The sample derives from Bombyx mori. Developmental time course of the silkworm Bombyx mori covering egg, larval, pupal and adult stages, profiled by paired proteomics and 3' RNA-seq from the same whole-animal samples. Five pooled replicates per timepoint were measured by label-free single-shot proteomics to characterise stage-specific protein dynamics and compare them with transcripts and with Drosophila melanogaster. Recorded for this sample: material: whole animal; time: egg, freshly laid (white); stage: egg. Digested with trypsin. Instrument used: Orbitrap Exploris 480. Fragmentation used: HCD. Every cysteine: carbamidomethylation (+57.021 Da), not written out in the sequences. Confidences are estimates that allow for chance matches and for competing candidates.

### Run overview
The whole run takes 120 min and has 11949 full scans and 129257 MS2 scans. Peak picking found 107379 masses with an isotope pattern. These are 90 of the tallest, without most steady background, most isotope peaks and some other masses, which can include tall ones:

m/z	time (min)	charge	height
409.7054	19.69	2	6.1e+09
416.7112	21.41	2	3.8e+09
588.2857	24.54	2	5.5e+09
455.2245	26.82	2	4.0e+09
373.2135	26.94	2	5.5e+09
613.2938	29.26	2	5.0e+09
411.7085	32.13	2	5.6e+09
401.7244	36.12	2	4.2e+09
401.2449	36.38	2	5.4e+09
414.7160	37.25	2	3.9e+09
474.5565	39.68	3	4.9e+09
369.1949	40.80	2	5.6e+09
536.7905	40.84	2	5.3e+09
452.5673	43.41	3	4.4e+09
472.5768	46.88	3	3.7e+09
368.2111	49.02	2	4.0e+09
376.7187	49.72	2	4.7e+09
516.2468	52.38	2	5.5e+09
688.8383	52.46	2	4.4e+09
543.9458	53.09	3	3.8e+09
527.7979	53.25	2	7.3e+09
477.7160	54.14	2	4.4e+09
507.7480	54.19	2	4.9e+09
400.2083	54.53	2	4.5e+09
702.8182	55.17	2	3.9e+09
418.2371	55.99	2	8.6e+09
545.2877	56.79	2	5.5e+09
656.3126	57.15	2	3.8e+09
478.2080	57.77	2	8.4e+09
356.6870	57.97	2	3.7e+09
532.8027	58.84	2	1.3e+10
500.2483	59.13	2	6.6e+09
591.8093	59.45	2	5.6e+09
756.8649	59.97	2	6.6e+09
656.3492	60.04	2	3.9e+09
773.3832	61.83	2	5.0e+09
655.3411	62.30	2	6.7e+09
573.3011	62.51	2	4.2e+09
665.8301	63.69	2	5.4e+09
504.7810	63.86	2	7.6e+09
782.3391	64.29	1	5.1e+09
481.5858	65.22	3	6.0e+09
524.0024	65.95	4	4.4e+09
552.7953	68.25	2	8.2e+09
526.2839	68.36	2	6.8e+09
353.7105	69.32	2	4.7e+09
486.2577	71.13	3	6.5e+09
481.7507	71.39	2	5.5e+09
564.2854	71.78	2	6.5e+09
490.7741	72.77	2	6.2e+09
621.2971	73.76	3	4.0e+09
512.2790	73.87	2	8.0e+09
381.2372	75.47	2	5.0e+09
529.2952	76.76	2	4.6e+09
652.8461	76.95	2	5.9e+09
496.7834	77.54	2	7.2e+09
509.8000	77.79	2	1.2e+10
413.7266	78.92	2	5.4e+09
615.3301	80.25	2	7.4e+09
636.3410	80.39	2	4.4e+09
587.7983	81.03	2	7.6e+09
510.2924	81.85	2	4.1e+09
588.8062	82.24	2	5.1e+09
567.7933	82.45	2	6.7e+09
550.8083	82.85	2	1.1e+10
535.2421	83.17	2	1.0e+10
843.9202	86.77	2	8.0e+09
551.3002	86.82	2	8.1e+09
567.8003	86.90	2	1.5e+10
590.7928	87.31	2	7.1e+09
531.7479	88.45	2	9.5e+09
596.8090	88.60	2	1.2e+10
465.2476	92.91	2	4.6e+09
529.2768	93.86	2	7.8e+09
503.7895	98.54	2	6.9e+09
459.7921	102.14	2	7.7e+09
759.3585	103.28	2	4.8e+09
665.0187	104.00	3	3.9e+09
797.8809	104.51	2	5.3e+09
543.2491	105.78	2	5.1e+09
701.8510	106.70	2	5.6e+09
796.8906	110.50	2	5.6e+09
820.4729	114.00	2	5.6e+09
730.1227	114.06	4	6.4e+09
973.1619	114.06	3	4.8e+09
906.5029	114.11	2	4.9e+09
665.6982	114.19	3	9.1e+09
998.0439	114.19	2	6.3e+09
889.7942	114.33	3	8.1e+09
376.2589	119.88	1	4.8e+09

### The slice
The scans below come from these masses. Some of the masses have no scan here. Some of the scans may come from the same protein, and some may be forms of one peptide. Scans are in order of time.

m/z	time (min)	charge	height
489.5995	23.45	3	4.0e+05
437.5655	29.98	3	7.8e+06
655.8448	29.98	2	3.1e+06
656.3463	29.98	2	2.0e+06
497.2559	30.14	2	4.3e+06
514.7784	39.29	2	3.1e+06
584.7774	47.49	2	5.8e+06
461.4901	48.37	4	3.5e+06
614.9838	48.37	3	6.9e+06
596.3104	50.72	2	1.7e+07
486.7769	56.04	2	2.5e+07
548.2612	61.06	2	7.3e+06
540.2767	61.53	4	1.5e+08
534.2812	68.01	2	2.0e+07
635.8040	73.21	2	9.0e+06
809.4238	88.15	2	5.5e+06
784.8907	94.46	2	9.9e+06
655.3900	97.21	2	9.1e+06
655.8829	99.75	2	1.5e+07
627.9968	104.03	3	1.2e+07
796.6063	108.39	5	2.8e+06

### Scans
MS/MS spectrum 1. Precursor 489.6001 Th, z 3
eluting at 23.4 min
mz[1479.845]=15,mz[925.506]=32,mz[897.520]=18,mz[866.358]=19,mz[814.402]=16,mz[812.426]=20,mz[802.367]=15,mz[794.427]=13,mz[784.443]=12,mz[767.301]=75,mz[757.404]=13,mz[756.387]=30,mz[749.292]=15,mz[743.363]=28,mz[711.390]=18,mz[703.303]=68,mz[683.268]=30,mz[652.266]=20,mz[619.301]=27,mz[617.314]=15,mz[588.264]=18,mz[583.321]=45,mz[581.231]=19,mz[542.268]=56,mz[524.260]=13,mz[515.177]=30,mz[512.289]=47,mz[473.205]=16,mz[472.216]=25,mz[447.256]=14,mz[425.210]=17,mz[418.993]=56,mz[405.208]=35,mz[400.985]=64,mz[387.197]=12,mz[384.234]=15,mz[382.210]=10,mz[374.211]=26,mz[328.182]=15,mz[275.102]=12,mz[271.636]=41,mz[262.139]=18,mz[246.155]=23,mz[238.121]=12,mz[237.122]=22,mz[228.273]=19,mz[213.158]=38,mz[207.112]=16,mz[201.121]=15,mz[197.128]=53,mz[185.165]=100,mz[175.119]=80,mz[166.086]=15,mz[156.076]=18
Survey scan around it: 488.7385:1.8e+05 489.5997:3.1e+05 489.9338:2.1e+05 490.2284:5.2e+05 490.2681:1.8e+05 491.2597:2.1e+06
First choice: RNLAGAQTIHGGGSK (secure, 99%)
From: Choline/carnitine acyltransferase domain-containing protein (A0A8R2ASD8)
What each peak is:
  405.208 y(5)
  542.268 y(6)
  271.636 y(6)++
  328.182 y(7)++
  756.387 y(8)
  384.234 b(3)
  512.289 b(5)
  583.321 b(6)
  711.390 b(7)
  812.426 b(8)
  925.506 b(9)
  617.314 b(13)++
  166.086 y(4)-NH3++
  387.197 y(5)-H2O
  524.260 y(6)-H2O
  794.427 b(8)-H2O
  897.520 a(9)

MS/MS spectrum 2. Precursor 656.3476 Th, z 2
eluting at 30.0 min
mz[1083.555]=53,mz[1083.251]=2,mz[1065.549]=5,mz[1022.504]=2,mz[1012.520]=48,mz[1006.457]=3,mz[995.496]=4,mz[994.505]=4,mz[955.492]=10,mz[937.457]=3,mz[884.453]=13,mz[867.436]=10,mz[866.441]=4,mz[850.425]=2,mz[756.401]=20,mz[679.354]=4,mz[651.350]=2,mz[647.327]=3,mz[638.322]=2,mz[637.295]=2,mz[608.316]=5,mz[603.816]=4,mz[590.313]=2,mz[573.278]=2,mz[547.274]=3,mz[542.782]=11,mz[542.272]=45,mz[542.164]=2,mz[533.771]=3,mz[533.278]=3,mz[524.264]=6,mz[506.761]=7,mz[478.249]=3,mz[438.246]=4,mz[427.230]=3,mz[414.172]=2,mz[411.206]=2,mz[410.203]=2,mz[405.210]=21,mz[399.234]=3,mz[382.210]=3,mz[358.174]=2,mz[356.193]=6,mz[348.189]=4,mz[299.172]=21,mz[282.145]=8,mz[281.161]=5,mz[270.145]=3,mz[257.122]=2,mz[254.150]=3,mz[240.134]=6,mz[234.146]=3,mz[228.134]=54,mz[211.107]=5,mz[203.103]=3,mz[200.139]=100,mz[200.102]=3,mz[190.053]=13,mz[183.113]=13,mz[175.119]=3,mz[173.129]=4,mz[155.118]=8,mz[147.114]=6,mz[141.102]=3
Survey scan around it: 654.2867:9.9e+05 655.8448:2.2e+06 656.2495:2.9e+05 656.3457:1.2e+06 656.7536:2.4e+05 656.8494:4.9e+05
First choice: NLAGAQTIHGGGSK selected as M+1 (secure, 99%)
From: Choline/carnitine acyltransferase domain-containing protein (A0A8R2ASD8)
What each peak is:
  147.114 y(1)
  234.146 y(2)
  348.189 y(4)
  405.210 y(5)
  542.272 y(6)
  756.401 y(8)
  884.453 y(9)
  955.492 y(10)
  478.249 y(10)++
  1012.520 y(11)
  506.761 y(11)++
  1083.555 y(12)
  228.134 b(2)
  299.172 b(3)
  356.193 b(4)
  427.230 b(5)
  524.264 y(6)-H2O
  866.441 y(9)-H2O
  867.436 y(9)-NH3
  994.505 y(11)-H2O
  995.496 y(11)-NH3
  1065.549 y(12)-H2O
  533.278 y(12)-H2O++
  533.771 y(12)-NH3++
  590.313 y(13)-NH3++
  211.107 b(2)-NH3
  281.161 b(3)-H2O
  282.145 b(3)-NH3
  410.203 b(5)-NH3
  638.322 b(7)-H2O
  200.139 a(2)
  399.234 a(5)
  647.327 parent-NH3++
  200.102 int. AQ
  257.122 int. GAQ
  358.174 int. GAQT

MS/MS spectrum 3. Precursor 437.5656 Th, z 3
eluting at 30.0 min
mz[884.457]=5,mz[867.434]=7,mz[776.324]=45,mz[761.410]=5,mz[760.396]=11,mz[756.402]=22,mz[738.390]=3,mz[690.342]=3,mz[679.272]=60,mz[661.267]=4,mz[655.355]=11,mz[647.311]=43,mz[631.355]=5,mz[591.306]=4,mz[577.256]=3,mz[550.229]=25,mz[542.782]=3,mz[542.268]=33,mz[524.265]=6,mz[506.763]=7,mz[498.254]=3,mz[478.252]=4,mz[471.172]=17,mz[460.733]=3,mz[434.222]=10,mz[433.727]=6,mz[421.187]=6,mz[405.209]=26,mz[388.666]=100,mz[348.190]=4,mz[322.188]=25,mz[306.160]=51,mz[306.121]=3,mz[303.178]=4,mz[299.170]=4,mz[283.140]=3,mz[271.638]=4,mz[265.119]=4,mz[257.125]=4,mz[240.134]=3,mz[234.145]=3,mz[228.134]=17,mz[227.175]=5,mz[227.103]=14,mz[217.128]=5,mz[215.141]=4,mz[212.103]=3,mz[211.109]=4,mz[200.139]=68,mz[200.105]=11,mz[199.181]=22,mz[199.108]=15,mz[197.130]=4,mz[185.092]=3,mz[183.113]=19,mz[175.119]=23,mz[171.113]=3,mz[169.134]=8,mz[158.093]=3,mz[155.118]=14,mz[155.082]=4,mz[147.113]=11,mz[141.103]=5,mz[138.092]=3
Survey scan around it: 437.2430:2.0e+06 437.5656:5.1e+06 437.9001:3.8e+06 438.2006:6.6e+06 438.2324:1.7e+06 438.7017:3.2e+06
Relative to scan 1, the neutral mass is about 156.10 Da lighter. Shared peaks include scan 1's y(5), y(6), y(6)++ and y(8). Shifted by that mass: that scan's b(3) to 228.134 (b(2) here).
First choice: NLAGAQTIHGGGSK (secure, 99%)
From: Choline/carnitine acyltransferase domain-containing protein (A0A8R2ASD8)
What each peak is:
  147.113 y(1)
  234.145 y(2)
  348.190 y(4)
  405.209 y(5)
  542.268 y(6)
  271.638 y(6)++
  655.355 y(7)
  756.402 y(8)
  884.457 y(9)
  478.252 y(10)++
  506.763 y(11)++
  228.134 b(2)
  299.170 b(3)
  738.390 y(8)-H2O
  867.434 y(9)-NH3
  433.727 y(9)-H2O++
  434.222 y(9)-NH3++
  498.254 y(11)-NH3++
  211.109 b(2)-NH3
  200.139 a(2)
  200.105 int. AGA
  257.125 int. GAQ
Likely interfering peptide: VPEEDMR (2+), giving y(1) 175.119, b(2) 197.130, y(2) 306.160, y(3) 421.187, y(4) 550.229, y(5) 679.272, y(6) 776.324

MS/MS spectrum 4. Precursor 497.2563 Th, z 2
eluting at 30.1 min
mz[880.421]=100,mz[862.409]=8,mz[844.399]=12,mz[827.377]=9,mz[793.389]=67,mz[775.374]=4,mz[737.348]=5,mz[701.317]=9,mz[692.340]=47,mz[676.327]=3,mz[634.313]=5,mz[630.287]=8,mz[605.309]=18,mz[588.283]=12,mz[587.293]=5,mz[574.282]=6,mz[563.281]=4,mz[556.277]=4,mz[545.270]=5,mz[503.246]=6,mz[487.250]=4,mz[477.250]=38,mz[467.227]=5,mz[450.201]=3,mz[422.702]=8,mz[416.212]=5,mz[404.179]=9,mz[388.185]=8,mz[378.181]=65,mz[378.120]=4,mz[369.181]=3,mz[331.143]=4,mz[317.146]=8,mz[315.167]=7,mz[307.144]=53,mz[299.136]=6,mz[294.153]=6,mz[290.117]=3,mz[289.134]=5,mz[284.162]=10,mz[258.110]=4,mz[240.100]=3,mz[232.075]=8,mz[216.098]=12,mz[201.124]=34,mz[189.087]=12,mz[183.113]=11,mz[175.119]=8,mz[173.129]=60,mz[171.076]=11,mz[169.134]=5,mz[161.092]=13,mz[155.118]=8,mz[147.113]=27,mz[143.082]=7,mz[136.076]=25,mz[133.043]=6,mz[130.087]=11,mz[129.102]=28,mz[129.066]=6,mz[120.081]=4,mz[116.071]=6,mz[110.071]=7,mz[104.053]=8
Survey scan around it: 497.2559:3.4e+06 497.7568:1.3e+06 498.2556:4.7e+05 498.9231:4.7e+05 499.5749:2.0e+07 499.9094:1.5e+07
First choice: ISTSQVACK (secure, 99%)
From: Choline/carnitine acyltransferase domain-containing protein (A0A8R2ASD8)
What each peak is:
  147.113 y(1)
  307.144 y(2)
  378.181 y(3)
  477.250 y(4)
  605.309 y(5)
  692.340 y(6)
  793.389 y(7)
  880.421 y(8)
  201.124 b(2)
  129.102 y(1)-H2O
  130.087 y(1)-NH3
  289.134 y(2)-H2O
  290.117 y(2)-NH3
  588.283 y(5)-NH3
  775.374 y(7)-H2O
  862.409 y(8)-H2O
  183.113 b(2)-H2O
  284.162 b(3)-H2O
  173.129 a(2)
  161.092 int. ST-CO
  171.076 int. ST-H2O
  189.087 int. ST
  216.098 int. SQ
  232.075 int. AC
  299.136 int. TSQ-H2O
  315.167 int. SQV
  317.146 int. TSQ
  331.143 int. VAC
  404.179 int. STSQ
  416.212 int. TSQV
  133.043 imm C(cam)

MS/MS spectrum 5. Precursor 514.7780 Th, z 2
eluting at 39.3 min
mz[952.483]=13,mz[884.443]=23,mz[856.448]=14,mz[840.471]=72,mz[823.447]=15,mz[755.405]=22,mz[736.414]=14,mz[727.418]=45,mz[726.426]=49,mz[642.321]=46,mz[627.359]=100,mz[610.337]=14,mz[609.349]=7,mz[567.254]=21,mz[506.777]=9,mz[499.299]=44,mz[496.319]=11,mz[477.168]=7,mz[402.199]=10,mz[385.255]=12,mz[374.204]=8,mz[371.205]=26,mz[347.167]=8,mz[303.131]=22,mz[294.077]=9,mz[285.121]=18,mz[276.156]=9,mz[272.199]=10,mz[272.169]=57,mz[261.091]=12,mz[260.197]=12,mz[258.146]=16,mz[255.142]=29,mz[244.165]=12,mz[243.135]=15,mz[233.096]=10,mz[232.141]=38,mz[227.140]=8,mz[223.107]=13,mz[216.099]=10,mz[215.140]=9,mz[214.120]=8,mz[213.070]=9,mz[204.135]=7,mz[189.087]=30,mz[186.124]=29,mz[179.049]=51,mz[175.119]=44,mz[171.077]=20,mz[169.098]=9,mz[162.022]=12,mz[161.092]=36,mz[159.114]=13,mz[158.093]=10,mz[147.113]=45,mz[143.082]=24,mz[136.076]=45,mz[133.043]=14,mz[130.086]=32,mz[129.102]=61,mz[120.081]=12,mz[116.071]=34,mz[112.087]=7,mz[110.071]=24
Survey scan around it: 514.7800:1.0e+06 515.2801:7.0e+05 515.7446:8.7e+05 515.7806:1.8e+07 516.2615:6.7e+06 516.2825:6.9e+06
First choice: STNVQNLPR (secure, 99%)
From: Choline/carnitine acyltransferase domain-containing protein (A0A8R2ASD8)
What each peak is:
  175.119 y(1)
  272.169 y(2)
  385.255 y(3)
  499.299 y(4)
  627.359 y(5)
  726.426 y(6)
  840.471 y(7)
  189.087 b(2)
  303.131 b(3)
  402.199 b(4)
  158.093 y(1)-NH3
  255.142 y(2)-NH3
  610.337 y(5)-NH3
  823.447 y(7)-NH3
  171.077 b(2)-H2O
  285.121 b(3)-H2O
  161.092 a(2)
  374.204 a(4)
  112.087 imm R-NH3

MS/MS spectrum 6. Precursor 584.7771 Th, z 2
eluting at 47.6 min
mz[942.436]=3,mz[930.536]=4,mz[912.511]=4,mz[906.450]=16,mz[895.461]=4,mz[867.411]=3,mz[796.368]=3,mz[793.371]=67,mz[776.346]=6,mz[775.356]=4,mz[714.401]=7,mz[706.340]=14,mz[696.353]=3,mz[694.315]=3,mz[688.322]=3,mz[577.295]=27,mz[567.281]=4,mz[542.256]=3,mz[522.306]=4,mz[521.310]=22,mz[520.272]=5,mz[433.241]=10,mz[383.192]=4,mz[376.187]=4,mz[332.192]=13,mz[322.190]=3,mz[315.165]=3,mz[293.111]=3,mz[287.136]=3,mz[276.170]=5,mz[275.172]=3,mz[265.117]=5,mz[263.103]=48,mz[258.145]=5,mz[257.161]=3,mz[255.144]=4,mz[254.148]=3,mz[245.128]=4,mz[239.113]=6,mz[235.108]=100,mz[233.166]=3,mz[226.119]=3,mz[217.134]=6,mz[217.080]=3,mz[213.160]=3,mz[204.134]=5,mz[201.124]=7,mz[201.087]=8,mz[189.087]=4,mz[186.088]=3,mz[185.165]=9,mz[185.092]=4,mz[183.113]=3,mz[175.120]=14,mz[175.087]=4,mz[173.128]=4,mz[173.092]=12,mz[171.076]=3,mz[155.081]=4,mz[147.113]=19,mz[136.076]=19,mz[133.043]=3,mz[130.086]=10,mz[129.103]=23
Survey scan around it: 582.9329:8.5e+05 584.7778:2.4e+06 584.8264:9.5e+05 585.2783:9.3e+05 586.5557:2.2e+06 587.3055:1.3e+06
First choice: DFISEGSTGQK (secure, 99%)
From: Choline/carnitine acyltransferase domain-containing protein (A0A8R2ASD8)
What each peak is:
  147.113 y(1)
  275.172 y(2)
  332.192 y(3)
  433.241 y(4)
  520.272 y(5)
  577.295 y(6)
  706.340 y(7)
  793.371 y(8)
  906.450 y(9)
  263.103 b(2)
  376.187 b(3)
  129.103 y(1)-H2O
  130.086 y(1)-NH3
  257.161 y(2)-H2O
  258.145 y(2)-NH3
  315.165 y(3)-NH3
  688.322 y(7)-H2O
  775.356 y(8)-H2O
  776.346 y(8)-NH3
  235.108 a(2)
  171.076 int. ST-H2O
  173.128 int. IS-CO
  183.113 int. IS-H2O
  186.088 int. GQ
  189.087 int. ST
  201.124 int. IS
  217.080 int. SE
  287.136 int. TGQ

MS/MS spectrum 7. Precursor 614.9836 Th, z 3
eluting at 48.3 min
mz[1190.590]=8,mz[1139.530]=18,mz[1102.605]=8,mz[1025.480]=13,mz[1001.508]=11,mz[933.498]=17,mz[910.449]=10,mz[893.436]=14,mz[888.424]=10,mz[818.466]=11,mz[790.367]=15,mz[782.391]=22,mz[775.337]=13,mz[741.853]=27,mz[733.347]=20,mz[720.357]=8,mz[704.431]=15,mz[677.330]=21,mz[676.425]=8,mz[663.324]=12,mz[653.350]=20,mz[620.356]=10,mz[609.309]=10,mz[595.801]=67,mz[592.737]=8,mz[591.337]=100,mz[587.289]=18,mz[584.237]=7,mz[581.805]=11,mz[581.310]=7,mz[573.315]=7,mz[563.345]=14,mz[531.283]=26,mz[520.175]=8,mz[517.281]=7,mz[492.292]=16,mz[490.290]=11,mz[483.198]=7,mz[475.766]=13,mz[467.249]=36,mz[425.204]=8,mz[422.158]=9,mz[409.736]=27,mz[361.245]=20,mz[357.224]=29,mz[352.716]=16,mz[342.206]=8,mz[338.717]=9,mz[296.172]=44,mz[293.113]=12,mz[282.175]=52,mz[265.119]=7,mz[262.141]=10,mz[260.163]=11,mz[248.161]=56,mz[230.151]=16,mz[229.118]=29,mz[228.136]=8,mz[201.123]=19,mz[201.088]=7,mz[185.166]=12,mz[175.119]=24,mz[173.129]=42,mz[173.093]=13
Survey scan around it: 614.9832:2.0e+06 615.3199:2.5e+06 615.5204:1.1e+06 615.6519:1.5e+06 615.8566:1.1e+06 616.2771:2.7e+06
First choice: TVRPHLNDQEYEITK (secure, 99%)
From: Choline/carnitine acyltransferase domain-containing protein (A0A8R2ASD8)
What each peak is:
  248.161 y(2)
  361.245 y(3)
  490.290 y(4)
  653.350 y(5)
  782.391 y(6)
  910.449 y(7)
  1025.480 y(8)
  1139.530 y(9)
  201.123 b(2)
  357.224 b(3)
  591.337 b(5)
  296.172 b(5)++
  704.431 b(6)
  352.716 b(6)++
  818.466 b(7)
  409.736 b(7)++
  933.498 b(8)
  467.249 b(8)++
  531.283 b(9)++
  1190.590 b(10)
  595.801 b(10)++
  677.330 b(11)++
  741.853 b(12)++
  230.151 y(2)-H2O
  893.436 y(7)-NH3
  587.289 b(10)-NH3++
  733.347 b(12)-NH3++
  173.129 a(2)
  563.345 a(5)
  676.425 a(6)
  609.309 parent-NH3+++
  228.136 int. LN
  265.119 int. EY-CO
  293.113 int. EY
  422.158 int. EYE

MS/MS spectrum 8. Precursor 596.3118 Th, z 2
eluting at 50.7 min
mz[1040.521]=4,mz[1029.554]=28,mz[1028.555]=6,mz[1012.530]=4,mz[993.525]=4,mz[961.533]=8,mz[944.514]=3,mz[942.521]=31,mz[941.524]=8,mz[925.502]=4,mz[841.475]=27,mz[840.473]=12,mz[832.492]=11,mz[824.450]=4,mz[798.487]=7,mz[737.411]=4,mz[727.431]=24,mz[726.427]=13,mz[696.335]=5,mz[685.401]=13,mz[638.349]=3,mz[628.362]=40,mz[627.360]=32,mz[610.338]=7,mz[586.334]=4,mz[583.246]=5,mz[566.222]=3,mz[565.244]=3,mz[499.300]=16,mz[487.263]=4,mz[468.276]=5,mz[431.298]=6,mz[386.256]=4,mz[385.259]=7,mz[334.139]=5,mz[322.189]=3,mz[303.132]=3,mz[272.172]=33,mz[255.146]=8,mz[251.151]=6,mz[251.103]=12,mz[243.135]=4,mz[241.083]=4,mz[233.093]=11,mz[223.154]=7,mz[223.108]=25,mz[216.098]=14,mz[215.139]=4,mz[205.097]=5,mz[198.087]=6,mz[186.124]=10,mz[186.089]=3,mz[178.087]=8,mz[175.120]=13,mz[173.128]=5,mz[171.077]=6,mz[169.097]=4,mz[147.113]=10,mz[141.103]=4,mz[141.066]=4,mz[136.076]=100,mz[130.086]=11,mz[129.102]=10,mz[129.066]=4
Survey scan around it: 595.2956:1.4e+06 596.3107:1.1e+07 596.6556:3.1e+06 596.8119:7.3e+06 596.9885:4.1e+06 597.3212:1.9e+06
Relative to scan 5, the neutral mass is about 163.07 Da heavier. The peaks in common include that scan's y(1), y(2), y(3), y(4), y(5), y(6) and y(7).
First choice: YSTNVQNLPR (secure, 99%)
From: Choline/carnitine acyltransferase domain-containing protein (A0A8R2ASD8)
What each peak is:
  175.120 y(1)
  272.172 y(2)
  385.259 y(3)
  499.300 y(4)
  627.360 y(5)
  726.427 y(6)
  840.473 y(7)
  941.524 y(8)
  1028.555 y(9)
  251.103 b(2)
  255.146 y(2)-NH3
  610.338 y(5)-NH3
  233.093 b(2)-H2O
  334.139 b(3)-H2O
  223.108 a(2)
  198.087 int. TN-H2O
  216.098 int. TN
  303.132 int. STN
  136.076 imm Y

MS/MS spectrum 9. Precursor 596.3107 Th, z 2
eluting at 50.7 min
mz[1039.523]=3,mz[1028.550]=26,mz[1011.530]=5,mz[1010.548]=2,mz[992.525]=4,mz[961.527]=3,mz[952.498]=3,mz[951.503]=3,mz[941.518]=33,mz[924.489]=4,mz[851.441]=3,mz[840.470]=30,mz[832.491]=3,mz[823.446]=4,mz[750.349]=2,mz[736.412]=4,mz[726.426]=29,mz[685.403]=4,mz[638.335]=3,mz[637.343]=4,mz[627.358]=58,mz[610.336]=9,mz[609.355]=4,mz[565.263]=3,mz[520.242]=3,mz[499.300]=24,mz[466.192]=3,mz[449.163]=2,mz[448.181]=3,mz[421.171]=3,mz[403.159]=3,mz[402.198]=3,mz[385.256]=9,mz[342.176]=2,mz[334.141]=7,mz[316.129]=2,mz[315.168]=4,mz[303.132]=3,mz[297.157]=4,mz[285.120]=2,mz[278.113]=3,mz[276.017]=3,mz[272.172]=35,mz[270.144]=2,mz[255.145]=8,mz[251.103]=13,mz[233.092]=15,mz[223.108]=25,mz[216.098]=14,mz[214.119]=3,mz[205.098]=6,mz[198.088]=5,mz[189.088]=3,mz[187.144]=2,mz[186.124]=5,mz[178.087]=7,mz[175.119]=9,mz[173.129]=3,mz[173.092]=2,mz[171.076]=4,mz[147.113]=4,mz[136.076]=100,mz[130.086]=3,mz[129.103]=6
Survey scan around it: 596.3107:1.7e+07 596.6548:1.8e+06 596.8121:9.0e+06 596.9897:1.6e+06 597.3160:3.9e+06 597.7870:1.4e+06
The same precursor as scan 8 and at about the same time. Recurring here: scan 8's y(2), y(3), y(4), y(5), y(6), y(7), y(8) and y(9).
First choice: YSTNVQNLPR (secure, 99%)
From: Choline/carnitine acyltransferase domain-containing protein (A0A8R2ASD8)
What each peak is:
  175.119 y(1)
  272.172 y(2)
  385.256 y(3)
  499.300 y(4)
  627.358 y(5)
  726.426 y(6)
  840.470 y(7)
  941.518 y(8)
  1028.550 y(9)
  251.103 b(2)
  466.192 b(4)
  565.263 b(5)
  255.145 y(2)-NH3
  610.336 y(5)-NH3
  823.446 y(7)-NH3
  924.489 y(8)-NH3
  1010.548 y(9)-H2O
  1011.530 y(9)-NH3
  233.092 b(2)-H2O
  334.141 b(3)-H2O
  448.181 b(4)-H2O
  449.163 b(4)-NH3
  223.108 a(2)
  171.076 int. ST-H2O
  186.124 int. NV-CO
  189.088 int. ST
  198.088 int. TN-H2O
  214.119 int. NV
  216.098 int. TN
  285.120 int. STN-H2O
  297.157 int. TNV-H2O
  303.132 int. STN
  315.168 int. TNV
  342.176 int. NVQ
  402.198 int. STNV
  136.076 imm Y

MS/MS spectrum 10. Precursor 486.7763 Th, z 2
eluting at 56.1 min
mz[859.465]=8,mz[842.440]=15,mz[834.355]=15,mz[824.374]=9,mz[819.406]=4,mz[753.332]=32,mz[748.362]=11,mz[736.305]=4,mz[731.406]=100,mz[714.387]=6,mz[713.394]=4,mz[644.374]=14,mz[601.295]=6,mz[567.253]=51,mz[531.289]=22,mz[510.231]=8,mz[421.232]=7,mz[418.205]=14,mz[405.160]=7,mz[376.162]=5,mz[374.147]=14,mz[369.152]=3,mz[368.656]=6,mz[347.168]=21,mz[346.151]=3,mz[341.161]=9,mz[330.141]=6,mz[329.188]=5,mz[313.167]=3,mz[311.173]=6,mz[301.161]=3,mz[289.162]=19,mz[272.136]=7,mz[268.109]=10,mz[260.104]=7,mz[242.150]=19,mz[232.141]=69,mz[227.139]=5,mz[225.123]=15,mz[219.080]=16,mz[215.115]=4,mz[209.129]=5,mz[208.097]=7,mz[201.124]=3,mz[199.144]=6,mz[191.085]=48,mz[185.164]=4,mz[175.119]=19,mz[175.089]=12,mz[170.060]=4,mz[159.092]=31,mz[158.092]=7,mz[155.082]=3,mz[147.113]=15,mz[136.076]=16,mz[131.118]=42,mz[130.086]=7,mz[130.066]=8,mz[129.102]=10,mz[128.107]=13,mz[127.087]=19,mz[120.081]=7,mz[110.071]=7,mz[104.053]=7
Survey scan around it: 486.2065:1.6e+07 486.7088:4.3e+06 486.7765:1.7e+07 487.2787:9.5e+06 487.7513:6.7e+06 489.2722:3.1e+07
First choice: LQSLLENR (secure, 99%)
From: Choline/carnitine acyltransferase domain-containing protein (A0A8R2ASD8)
What each peak is:
  175.119 y(1)
  289.162 y(2)
  418.205 y(3)
  531.289 y(4)
  644.374 y(5)
  731.406 y(6)
  859.465 y(7)
  242.150 b(2)
  158.092 y(1)-NH3
  272.136 y(2)-NH3
  713.394 y(6)-H2O
  714.387 y(6)-NH3
  842.440 y(7)-NH3
  421.232 y(7)-H2O++
  225.123 b(2)-NH3
  311.173 b(3)-H2O

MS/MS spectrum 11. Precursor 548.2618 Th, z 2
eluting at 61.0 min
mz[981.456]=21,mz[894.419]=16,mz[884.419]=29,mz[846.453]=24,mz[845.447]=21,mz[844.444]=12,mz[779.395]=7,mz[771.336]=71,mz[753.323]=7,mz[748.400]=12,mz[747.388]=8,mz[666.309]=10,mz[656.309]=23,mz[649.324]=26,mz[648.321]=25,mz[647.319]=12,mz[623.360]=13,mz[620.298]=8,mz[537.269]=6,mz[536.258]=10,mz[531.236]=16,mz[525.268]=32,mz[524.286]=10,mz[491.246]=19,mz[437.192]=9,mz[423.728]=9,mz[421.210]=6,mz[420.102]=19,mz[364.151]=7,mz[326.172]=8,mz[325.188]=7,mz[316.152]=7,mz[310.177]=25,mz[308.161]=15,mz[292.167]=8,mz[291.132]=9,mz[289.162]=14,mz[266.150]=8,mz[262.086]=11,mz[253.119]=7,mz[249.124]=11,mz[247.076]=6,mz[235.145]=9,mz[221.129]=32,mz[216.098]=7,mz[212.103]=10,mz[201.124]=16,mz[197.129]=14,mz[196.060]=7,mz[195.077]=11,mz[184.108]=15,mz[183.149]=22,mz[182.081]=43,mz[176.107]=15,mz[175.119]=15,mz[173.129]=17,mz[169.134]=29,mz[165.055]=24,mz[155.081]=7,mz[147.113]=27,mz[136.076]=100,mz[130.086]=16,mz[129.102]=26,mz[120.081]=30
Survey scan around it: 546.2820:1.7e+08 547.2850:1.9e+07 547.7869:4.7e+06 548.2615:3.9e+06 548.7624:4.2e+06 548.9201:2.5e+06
First choice: NPLDMSQYK (secure, 99%)
From: Choline/carnitine acyltransferase domain-containing protein (A0A8R2ASD8)
What each peak is:
  147.113 y(1)
  310.177 y(2)
  525.268 y(4)
  656.309 y(5)
  771.336 y(6)
  884.419 y(7)
  212.103 b(2)
  325.188 b(3)
  129.102 y(1)-H2O
  130.086 y(1)-NH3
  292.167 y(2)-H2O
  421.210 y(3)-NH3
  753.323 y(6)-H2O
  195.077 b(2)-NH3
  308.161 b(3)-NH3
  184.108 a(2)
  326.172 int. PLD
  136.076 imm Y

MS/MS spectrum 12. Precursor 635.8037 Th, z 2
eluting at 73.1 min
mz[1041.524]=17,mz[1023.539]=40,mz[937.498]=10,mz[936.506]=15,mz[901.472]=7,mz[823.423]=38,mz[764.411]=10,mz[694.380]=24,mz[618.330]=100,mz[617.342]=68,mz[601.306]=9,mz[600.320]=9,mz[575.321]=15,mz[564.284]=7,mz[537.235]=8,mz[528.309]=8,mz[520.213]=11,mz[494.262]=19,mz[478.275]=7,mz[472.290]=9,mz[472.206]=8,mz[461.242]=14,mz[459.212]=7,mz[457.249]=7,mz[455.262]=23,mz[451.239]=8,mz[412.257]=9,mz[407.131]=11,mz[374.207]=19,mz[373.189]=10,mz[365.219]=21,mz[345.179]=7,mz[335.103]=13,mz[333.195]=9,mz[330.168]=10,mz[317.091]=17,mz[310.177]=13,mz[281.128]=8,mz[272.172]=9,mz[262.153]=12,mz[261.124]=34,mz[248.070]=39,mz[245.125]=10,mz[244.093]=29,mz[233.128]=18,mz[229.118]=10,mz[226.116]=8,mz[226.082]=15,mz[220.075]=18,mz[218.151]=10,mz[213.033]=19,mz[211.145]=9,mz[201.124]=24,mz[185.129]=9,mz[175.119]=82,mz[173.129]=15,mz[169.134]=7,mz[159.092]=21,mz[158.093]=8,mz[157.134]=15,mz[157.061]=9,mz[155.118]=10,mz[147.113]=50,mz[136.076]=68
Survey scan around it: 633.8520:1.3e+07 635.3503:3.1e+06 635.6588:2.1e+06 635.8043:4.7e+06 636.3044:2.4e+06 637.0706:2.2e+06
First choice: SCSIESIEFAK (secure, 99%)
From: Choline/carnitine acyltransferase domain-containing protein (A0A8R2ASD8)
What each peak is:
  147.113 y(1)
  218.151 y(2)
  365.219 y(3)
  494.262 y(4)
  694.380 y(6)
  823.423 y(7)
  936.506 y(8)
  1023.539 y(9)
  248.070 b(2)
  335.103 b(3)
  201.124 y(2)-NH3
  317.091 b(3)-H2O
  220.075 a(2)
  330.168 int. SIE
  459.212 int. ESIE
  461.242 int. IEFA

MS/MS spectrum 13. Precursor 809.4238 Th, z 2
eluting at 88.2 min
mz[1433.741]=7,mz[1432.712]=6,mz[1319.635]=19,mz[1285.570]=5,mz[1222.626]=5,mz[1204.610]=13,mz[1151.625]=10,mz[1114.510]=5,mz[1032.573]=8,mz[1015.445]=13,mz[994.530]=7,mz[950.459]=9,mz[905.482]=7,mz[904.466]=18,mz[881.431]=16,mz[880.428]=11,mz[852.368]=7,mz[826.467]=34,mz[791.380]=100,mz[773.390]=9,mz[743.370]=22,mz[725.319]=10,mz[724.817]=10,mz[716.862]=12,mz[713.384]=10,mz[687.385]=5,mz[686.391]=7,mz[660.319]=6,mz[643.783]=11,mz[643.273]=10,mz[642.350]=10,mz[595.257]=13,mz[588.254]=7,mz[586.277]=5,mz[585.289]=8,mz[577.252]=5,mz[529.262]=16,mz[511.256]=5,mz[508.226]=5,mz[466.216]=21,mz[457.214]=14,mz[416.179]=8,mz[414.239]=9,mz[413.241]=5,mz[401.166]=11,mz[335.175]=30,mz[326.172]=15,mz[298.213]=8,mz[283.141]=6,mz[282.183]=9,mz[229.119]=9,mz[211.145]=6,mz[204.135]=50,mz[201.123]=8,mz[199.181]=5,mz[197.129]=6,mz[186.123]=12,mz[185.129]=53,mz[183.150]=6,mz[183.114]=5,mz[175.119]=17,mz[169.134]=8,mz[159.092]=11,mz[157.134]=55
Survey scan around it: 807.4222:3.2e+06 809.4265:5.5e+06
First choice: ALIDGDKIPVEMMGK selected as M+1 (secure, 99%)
From: Choline/carnitine acyltransferase domain-containing protein (A0A8R2ASD8)
What each peak is:
  204.135 y(2)
  335.175 y(3)
  466.216 y(4)
  595.257 y(5)
  791.380 y(7)
  904.466 y(8)
  1204.610 y(11)
  1319.635 y(12)
  660.319 y(12)++
  1432.712 y(13)
  716.862 y(13)++
  185.129 b(2)
  298.213 b(3)
  413.241 b(4)
  585.289 b(6)
  713.384 b(7)
  826.467 b(8)
  1151.625 b(11)
  186.123 y(2)-H2O
  577.252 y(5)-H2O
  157.134 a(2)
  169.134 int. PV-CO
  183.150 int. IP-CO
  197.129 int. PV
  201.123 int. ID-CO
  211.145 int. IP
  229.119 int. ID
  326.172 int. PVE
  401.166 int. IDGD
  416.179 int. DGDK
  457.214 int. PVEM
  588.254 int. PVEMM

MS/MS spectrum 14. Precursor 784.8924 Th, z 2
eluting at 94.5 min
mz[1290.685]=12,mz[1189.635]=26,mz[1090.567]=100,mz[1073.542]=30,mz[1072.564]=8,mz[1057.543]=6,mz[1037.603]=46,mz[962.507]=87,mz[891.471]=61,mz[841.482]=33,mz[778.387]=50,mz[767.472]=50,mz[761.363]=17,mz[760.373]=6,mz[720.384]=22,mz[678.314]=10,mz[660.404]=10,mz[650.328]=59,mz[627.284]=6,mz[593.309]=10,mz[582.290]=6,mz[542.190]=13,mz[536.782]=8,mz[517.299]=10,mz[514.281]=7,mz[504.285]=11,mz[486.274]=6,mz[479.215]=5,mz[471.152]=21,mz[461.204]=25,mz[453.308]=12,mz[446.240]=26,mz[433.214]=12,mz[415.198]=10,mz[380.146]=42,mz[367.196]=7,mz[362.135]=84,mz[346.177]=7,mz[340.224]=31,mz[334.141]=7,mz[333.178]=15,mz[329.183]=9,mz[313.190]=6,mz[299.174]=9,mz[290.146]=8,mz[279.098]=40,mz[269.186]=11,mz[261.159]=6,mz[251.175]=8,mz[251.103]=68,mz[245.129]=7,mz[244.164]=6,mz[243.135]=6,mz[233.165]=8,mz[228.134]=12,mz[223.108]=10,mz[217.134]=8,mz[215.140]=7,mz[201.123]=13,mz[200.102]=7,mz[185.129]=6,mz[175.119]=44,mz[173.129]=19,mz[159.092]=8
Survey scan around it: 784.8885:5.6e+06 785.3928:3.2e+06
First choice: DYTVQALQGFGVDR (secure, 99%)
From: Choline/carnitine acyltransferase domain-containing protein (A0A8R2ASD8)
What each peak is:
  175.119 y(1)
  290.146 y(2)
  446.240 y(4)
  593.309 y(5)
  650.328 y(6)
  778.387 y(7)
  891.471 y(8)
  962.507 y(9)
  1090.567 y(10)
  1189.635 y(11)
  1290.685 y(12)
  279.098 b(2)
  380.146 b(3)
  479.215 b(4)
  678.314 b(6)
  760.373 y(7)-H2O
  761.363 y(7)-NH3
  1072.564 y(10)-H2O
  1073.542 y(10)-NH3
  536.782 y(10)-H2O++
  362.135 b(3)-H2O
  461.204 b(4)-H2O
  251.103 a(2)
  173.129 int. TV-CO
  185.129 int. AL
  200.102 int. QA
  201.123 int. TV
  228.134 int. VQ
  299.174 int. VQA
  313.190 int. QAL
  329.183 int. TVQ

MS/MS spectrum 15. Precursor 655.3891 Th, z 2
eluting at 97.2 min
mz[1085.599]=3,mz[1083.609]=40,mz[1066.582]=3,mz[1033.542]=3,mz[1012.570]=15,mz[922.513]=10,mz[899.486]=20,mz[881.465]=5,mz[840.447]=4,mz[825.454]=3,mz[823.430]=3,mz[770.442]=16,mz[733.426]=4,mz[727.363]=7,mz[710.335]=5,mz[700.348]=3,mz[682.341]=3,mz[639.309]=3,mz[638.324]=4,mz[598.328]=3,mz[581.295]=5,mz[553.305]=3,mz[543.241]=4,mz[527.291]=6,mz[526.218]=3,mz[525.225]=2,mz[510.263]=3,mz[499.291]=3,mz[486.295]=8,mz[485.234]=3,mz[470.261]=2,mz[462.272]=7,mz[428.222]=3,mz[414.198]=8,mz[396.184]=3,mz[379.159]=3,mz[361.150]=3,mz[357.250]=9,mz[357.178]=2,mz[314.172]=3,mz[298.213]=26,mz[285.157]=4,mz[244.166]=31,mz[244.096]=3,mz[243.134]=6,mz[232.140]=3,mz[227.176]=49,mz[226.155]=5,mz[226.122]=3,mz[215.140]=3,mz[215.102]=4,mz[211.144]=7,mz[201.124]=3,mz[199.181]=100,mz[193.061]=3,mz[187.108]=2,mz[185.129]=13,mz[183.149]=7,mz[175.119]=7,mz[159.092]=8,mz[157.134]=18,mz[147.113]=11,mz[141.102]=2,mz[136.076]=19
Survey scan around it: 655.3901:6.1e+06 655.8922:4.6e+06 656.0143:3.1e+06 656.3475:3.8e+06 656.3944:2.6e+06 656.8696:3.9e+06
First choice: LIALENGIELPK (secure, 99%)
From: Choline/carnitine acyltransferase domain-containing protein (A0A8R2ASD8)
What each peak is:
  147.113 y(1)
  244.166 y(2)
  357.250 y(3)
  486.295 y(4)
  770.442 y(7)
  899.486 y(8)
  1012.570 y(9)
  1083.609 y(10)
  227.176 b(2)
  298.213 b(3)
  226.155 y(2)-H2O
  1066.582 y(10)-NH3
  199.181 a(2)
  157.134 int. IA-CO
  183.149 int. LP-CO
  185.129 int. IA
  211.144 int. LP
  215.140 int. LE-CO
  243.134 int. LE
  285.157 int. NGI
  314.172 int. ALE
  357.178 int. LEN
  414.198 int. LENG

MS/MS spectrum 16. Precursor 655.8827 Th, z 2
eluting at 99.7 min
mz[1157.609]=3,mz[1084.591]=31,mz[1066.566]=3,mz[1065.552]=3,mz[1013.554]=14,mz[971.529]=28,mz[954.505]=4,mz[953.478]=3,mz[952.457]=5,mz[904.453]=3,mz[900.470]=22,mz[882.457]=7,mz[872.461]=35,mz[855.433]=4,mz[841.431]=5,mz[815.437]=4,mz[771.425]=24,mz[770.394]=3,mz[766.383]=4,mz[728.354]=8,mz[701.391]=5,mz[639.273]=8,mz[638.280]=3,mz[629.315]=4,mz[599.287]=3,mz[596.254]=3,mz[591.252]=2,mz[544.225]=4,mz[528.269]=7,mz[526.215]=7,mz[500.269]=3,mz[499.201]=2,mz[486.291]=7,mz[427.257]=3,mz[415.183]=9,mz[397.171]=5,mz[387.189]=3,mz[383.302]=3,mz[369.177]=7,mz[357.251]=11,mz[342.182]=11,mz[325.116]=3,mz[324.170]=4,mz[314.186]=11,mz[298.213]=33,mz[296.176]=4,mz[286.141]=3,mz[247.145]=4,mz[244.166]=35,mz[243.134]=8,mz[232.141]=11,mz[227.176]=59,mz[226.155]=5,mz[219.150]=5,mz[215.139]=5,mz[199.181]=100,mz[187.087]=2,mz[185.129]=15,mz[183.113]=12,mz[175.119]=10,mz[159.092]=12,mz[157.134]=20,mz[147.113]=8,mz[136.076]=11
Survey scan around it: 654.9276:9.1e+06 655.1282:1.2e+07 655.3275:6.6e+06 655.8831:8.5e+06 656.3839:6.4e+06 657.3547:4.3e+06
Against scan 15, this peptide measures about 0.99 Da heavier. Shared peaks include scan 15's b(2), b(3), y(1), y(2), y(3) and y(4). Moved by the same mass: scan 15's y(7) to 771.425, y(8) to 900.470, y(9) to 1013.554, y(10) to 1084.591.
First choice: LIALEN[Deamidated]GIELPK (probable, 95%)
From: Choline/carnitine acyltransferase domain-containing protein (A0A8R2ASD8)
What each peak is:
  147.113 y(1)
  244.166 y(2)
  357.251 y(3)
  486.291 y(4)
  771.425 y(7)
  900.470 y(8)
  1013.554 y(9)
  1084.591 y(10)
  227.176 b(2)
  298.213 b(3)
  226.155 y(2)-H2O
  882.457 y(8)-H2O
  199.181 a(2)
  157.134 int. IA-CO
  185.129 int. IA
  215.139 int. LE-CO
  243.134 int. LE
  286.141 int. N[Deamidated]GI
  415.183 int. LEN[Deamidated]G
  427.257 int. IALE

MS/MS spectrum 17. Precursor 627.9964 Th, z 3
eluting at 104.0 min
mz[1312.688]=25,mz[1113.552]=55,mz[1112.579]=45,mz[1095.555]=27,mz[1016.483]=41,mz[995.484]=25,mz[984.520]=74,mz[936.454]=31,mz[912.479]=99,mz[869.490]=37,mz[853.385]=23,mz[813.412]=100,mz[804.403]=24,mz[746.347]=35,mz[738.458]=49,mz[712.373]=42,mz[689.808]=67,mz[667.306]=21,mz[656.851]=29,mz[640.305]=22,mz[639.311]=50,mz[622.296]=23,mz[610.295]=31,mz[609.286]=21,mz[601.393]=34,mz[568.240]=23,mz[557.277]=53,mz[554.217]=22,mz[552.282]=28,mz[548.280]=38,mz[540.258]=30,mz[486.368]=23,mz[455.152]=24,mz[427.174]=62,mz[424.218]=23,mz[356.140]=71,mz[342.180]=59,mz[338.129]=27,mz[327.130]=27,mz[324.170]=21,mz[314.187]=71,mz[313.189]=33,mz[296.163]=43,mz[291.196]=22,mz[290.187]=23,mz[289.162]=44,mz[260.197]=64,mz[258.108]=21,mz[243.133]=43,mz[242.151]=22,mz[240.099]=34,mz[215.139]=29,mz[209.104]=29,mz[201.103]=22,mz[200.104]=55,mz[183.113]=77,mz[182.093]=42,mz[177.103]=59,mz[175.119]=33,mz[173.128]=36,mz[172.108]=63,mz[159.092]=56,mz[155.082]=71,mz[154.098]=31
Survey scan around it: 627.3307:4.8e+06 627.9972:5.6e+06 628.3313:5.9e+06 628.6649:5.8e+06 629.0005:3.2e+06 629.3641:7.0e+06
First choice: QALEQSLQDMHDLLLK (secure, 99%)
From: Choline/carnitine acyltransferase domain-containing protein (A0A8R2ASD8)
What each peak is:
  260.197 y(2)
  486.368 y(4)
  601.393 y(5)
  738.458 y(6)
  869.490 y(7)
  984.520 y(8)
  1112.579 y(9)
  1312.688 y(11)
  656.851 y(11)++
  200.104 b(2)
  313.189 b(3)
  1095.555 y(9)-NH3
  548.280 y(9)-NH3++
  712.373 y(12)-NH3++
  182.093 b(2)-H2O
  296.163 b(3)-NH3
  424.218 b(4)-H2O
  552.282 b(5)-H2O
  639.311 b(6)-H2O
  995.484 b(9)-H2O
  689.808 b(12)-H2O++
  746.347 b(13)-H2O++
  172.108 a(2)

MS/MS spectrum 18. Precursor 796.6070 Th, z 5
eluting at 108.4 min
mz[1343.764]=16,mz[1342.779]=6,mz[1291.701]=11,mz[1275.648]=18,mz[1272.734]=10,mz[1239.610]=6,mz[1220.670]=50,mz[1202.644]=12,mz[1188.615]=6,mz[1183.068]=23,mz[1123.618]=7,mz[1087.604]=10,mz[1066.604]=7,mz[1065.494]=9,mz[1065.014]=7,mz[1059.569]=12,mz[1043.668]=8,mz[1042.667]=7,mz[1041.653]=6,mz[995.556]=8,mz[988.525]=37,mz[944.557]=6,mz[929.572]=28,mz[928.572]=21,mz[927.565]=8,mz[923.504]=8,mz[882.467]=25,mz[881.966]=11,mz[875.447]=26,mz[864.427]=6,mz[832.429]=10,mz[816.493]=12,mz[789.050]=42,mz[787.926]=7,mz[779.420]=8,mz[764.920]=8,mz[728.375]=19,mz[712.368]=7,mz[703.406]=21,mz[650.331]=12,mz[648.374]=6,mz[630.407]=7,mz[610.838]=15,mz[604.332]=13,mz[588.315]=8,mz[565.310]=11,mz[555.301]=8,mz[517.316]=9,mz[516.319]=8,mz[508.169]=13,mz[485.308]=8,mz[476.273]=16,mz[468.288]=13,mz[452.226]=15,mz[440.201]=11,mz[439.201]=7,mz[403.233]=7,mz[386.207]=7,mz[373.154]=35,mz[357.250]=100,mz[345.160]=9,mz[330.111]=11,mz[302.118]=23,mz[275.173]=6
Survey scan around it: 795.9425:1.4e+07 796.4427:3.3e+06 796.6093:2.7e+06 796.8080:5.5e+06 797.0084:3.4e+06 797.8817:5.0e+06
First choice: HVTVIHNNHIFHVDVWGEDDILLSEDQLVQSLEK (probable, 90%)
From: Choline/carnitine acyltransferase domain-containing protein (A0A8R2ASD8)
What each peak is:
  476.273 y(4)
  604.332 y(5)
  703.406 y(6)
  816.493 y(7)
  944.557 y(8)
  1059.569 y(9)
  1188.615 y(10)
  1275.648 y(11)
  832.429 b(14)++
  555.301 b(14)+++
  881.966 b(15)++
  588.315 b(15)+++
  650.331 b(16)+++
  712.368 b(18)+++
  1183.068 b(20)++
  789.050 b(20)+++
  1239.610 b(21)++
  864.427 b(22)+++
  373.154 int. WGE

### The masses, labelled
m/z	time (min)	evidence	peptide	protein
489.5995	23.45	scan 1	RNLAGAQTIHGGGSK	Choline/carnitine acyltransferase domain-containing protein (A0A8R2ASD8)
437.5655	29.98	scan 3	NLAGAQTIHGGGSK	Choline/carnitine acyltransferase domain-containing protein (A0A8R2ASD8)
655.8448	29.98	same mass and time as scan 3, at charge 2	NLAGAQTIHGGGSK	Choline/carnitine acyltransferase domain-containing protein (A0A8R2ASD8)
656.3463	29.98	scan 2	NLAGAQTIHGGGSK selected as M+1	Choline/carnitine acyltransferase domain-containing protein (A0A8R2ASD8)
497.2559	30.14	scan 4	ISTSQVACK	Choline/carnitine acyltransferase domain-containing protein (A0A8R2ASD8)
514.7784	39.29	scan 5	STNVQNLPR	Choline/carnitine acyltransferase domain-containing protein (A0A8R2ASD8)
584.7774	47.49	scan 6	DFISEGSTGQK	Choline/carnitine acyltransferase domain-containing protein (A0A8R2ASD8)
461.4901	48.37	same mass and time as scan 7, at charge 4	TVRPHLNDQEYEITK	Choline/carnitine acyltransferase domain-containing protein (A0A8R2ASD8)
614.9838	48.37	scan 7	TVRPHLNDQEYEITK	Choline/carnitine acyltransferase domain-containing protein (A0A8R2ASD8)
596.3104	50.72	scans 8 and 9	YSTNVQNLPR	Choline/carnitine acyltransferase domain-containing protein (A0A8R2ASD8)
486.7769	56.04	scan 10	LQSLLENR	Choline/carnitine acyltransferase domain-containing protein (A0A8R2ASD8)
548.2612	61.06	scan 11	NPLDMSQYK	Choline/carnitine acyltransferase domain-containing protein (A0A8R2ASD8)
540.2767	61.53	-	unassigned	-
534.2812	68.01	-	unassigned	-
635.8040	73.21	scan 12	SCSIESIEFAK	Choline/carnitine acyltransferase domain-containing protein (A0A8R2ASD8)
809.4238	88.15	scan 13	ALIDGDKIPVEMMGK selected as M+1	Choline/carnitine acyltransferase domain-containing protein (A0A8R2ASD8)
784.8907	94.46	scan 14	DYTVQALQGFGVDR	Choline/carnitine acyltransferase domain-containing protein (A0A8R2ASD8)
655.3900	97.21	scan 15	LIALENGIELPK	Choline/carnitine acyltransferase domain-containing protein (A0A8R2ASD8)
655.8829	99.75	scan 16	LIALEN[Deamidated]GIELPK	Choline/carnitine acyltransferase domain-containing protein (A0A8R2ASD8)
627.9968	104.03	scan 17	QALEQSLQDMHDLLLK	Choline/carnitine acyltransferase domain-containing protein (A0A8R2ASD8)
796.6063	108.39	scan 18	HVTVIHNNHIFHVDVWGEDDILLSEDQLVQSLEK	Choline/carnitine acyltransferase domain-containing protein (A0A8R2ASD8)

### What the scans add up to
- Scans 1, 2, 3, 4, 5, 6, 7, 8, 9, 10, 11, 12, 13, 14, 15, 16, 17 and 18: 15 peptides of Choline/carnitine acyltransferase domain-containing protein (A0A8R2ASD8). These scans cover residues 115-124, 140-154, 159-177, 238-261, 284-317, 386-400, 555-565, 590-603, 610-621, 636-644 and 690-705 of its 711 residues.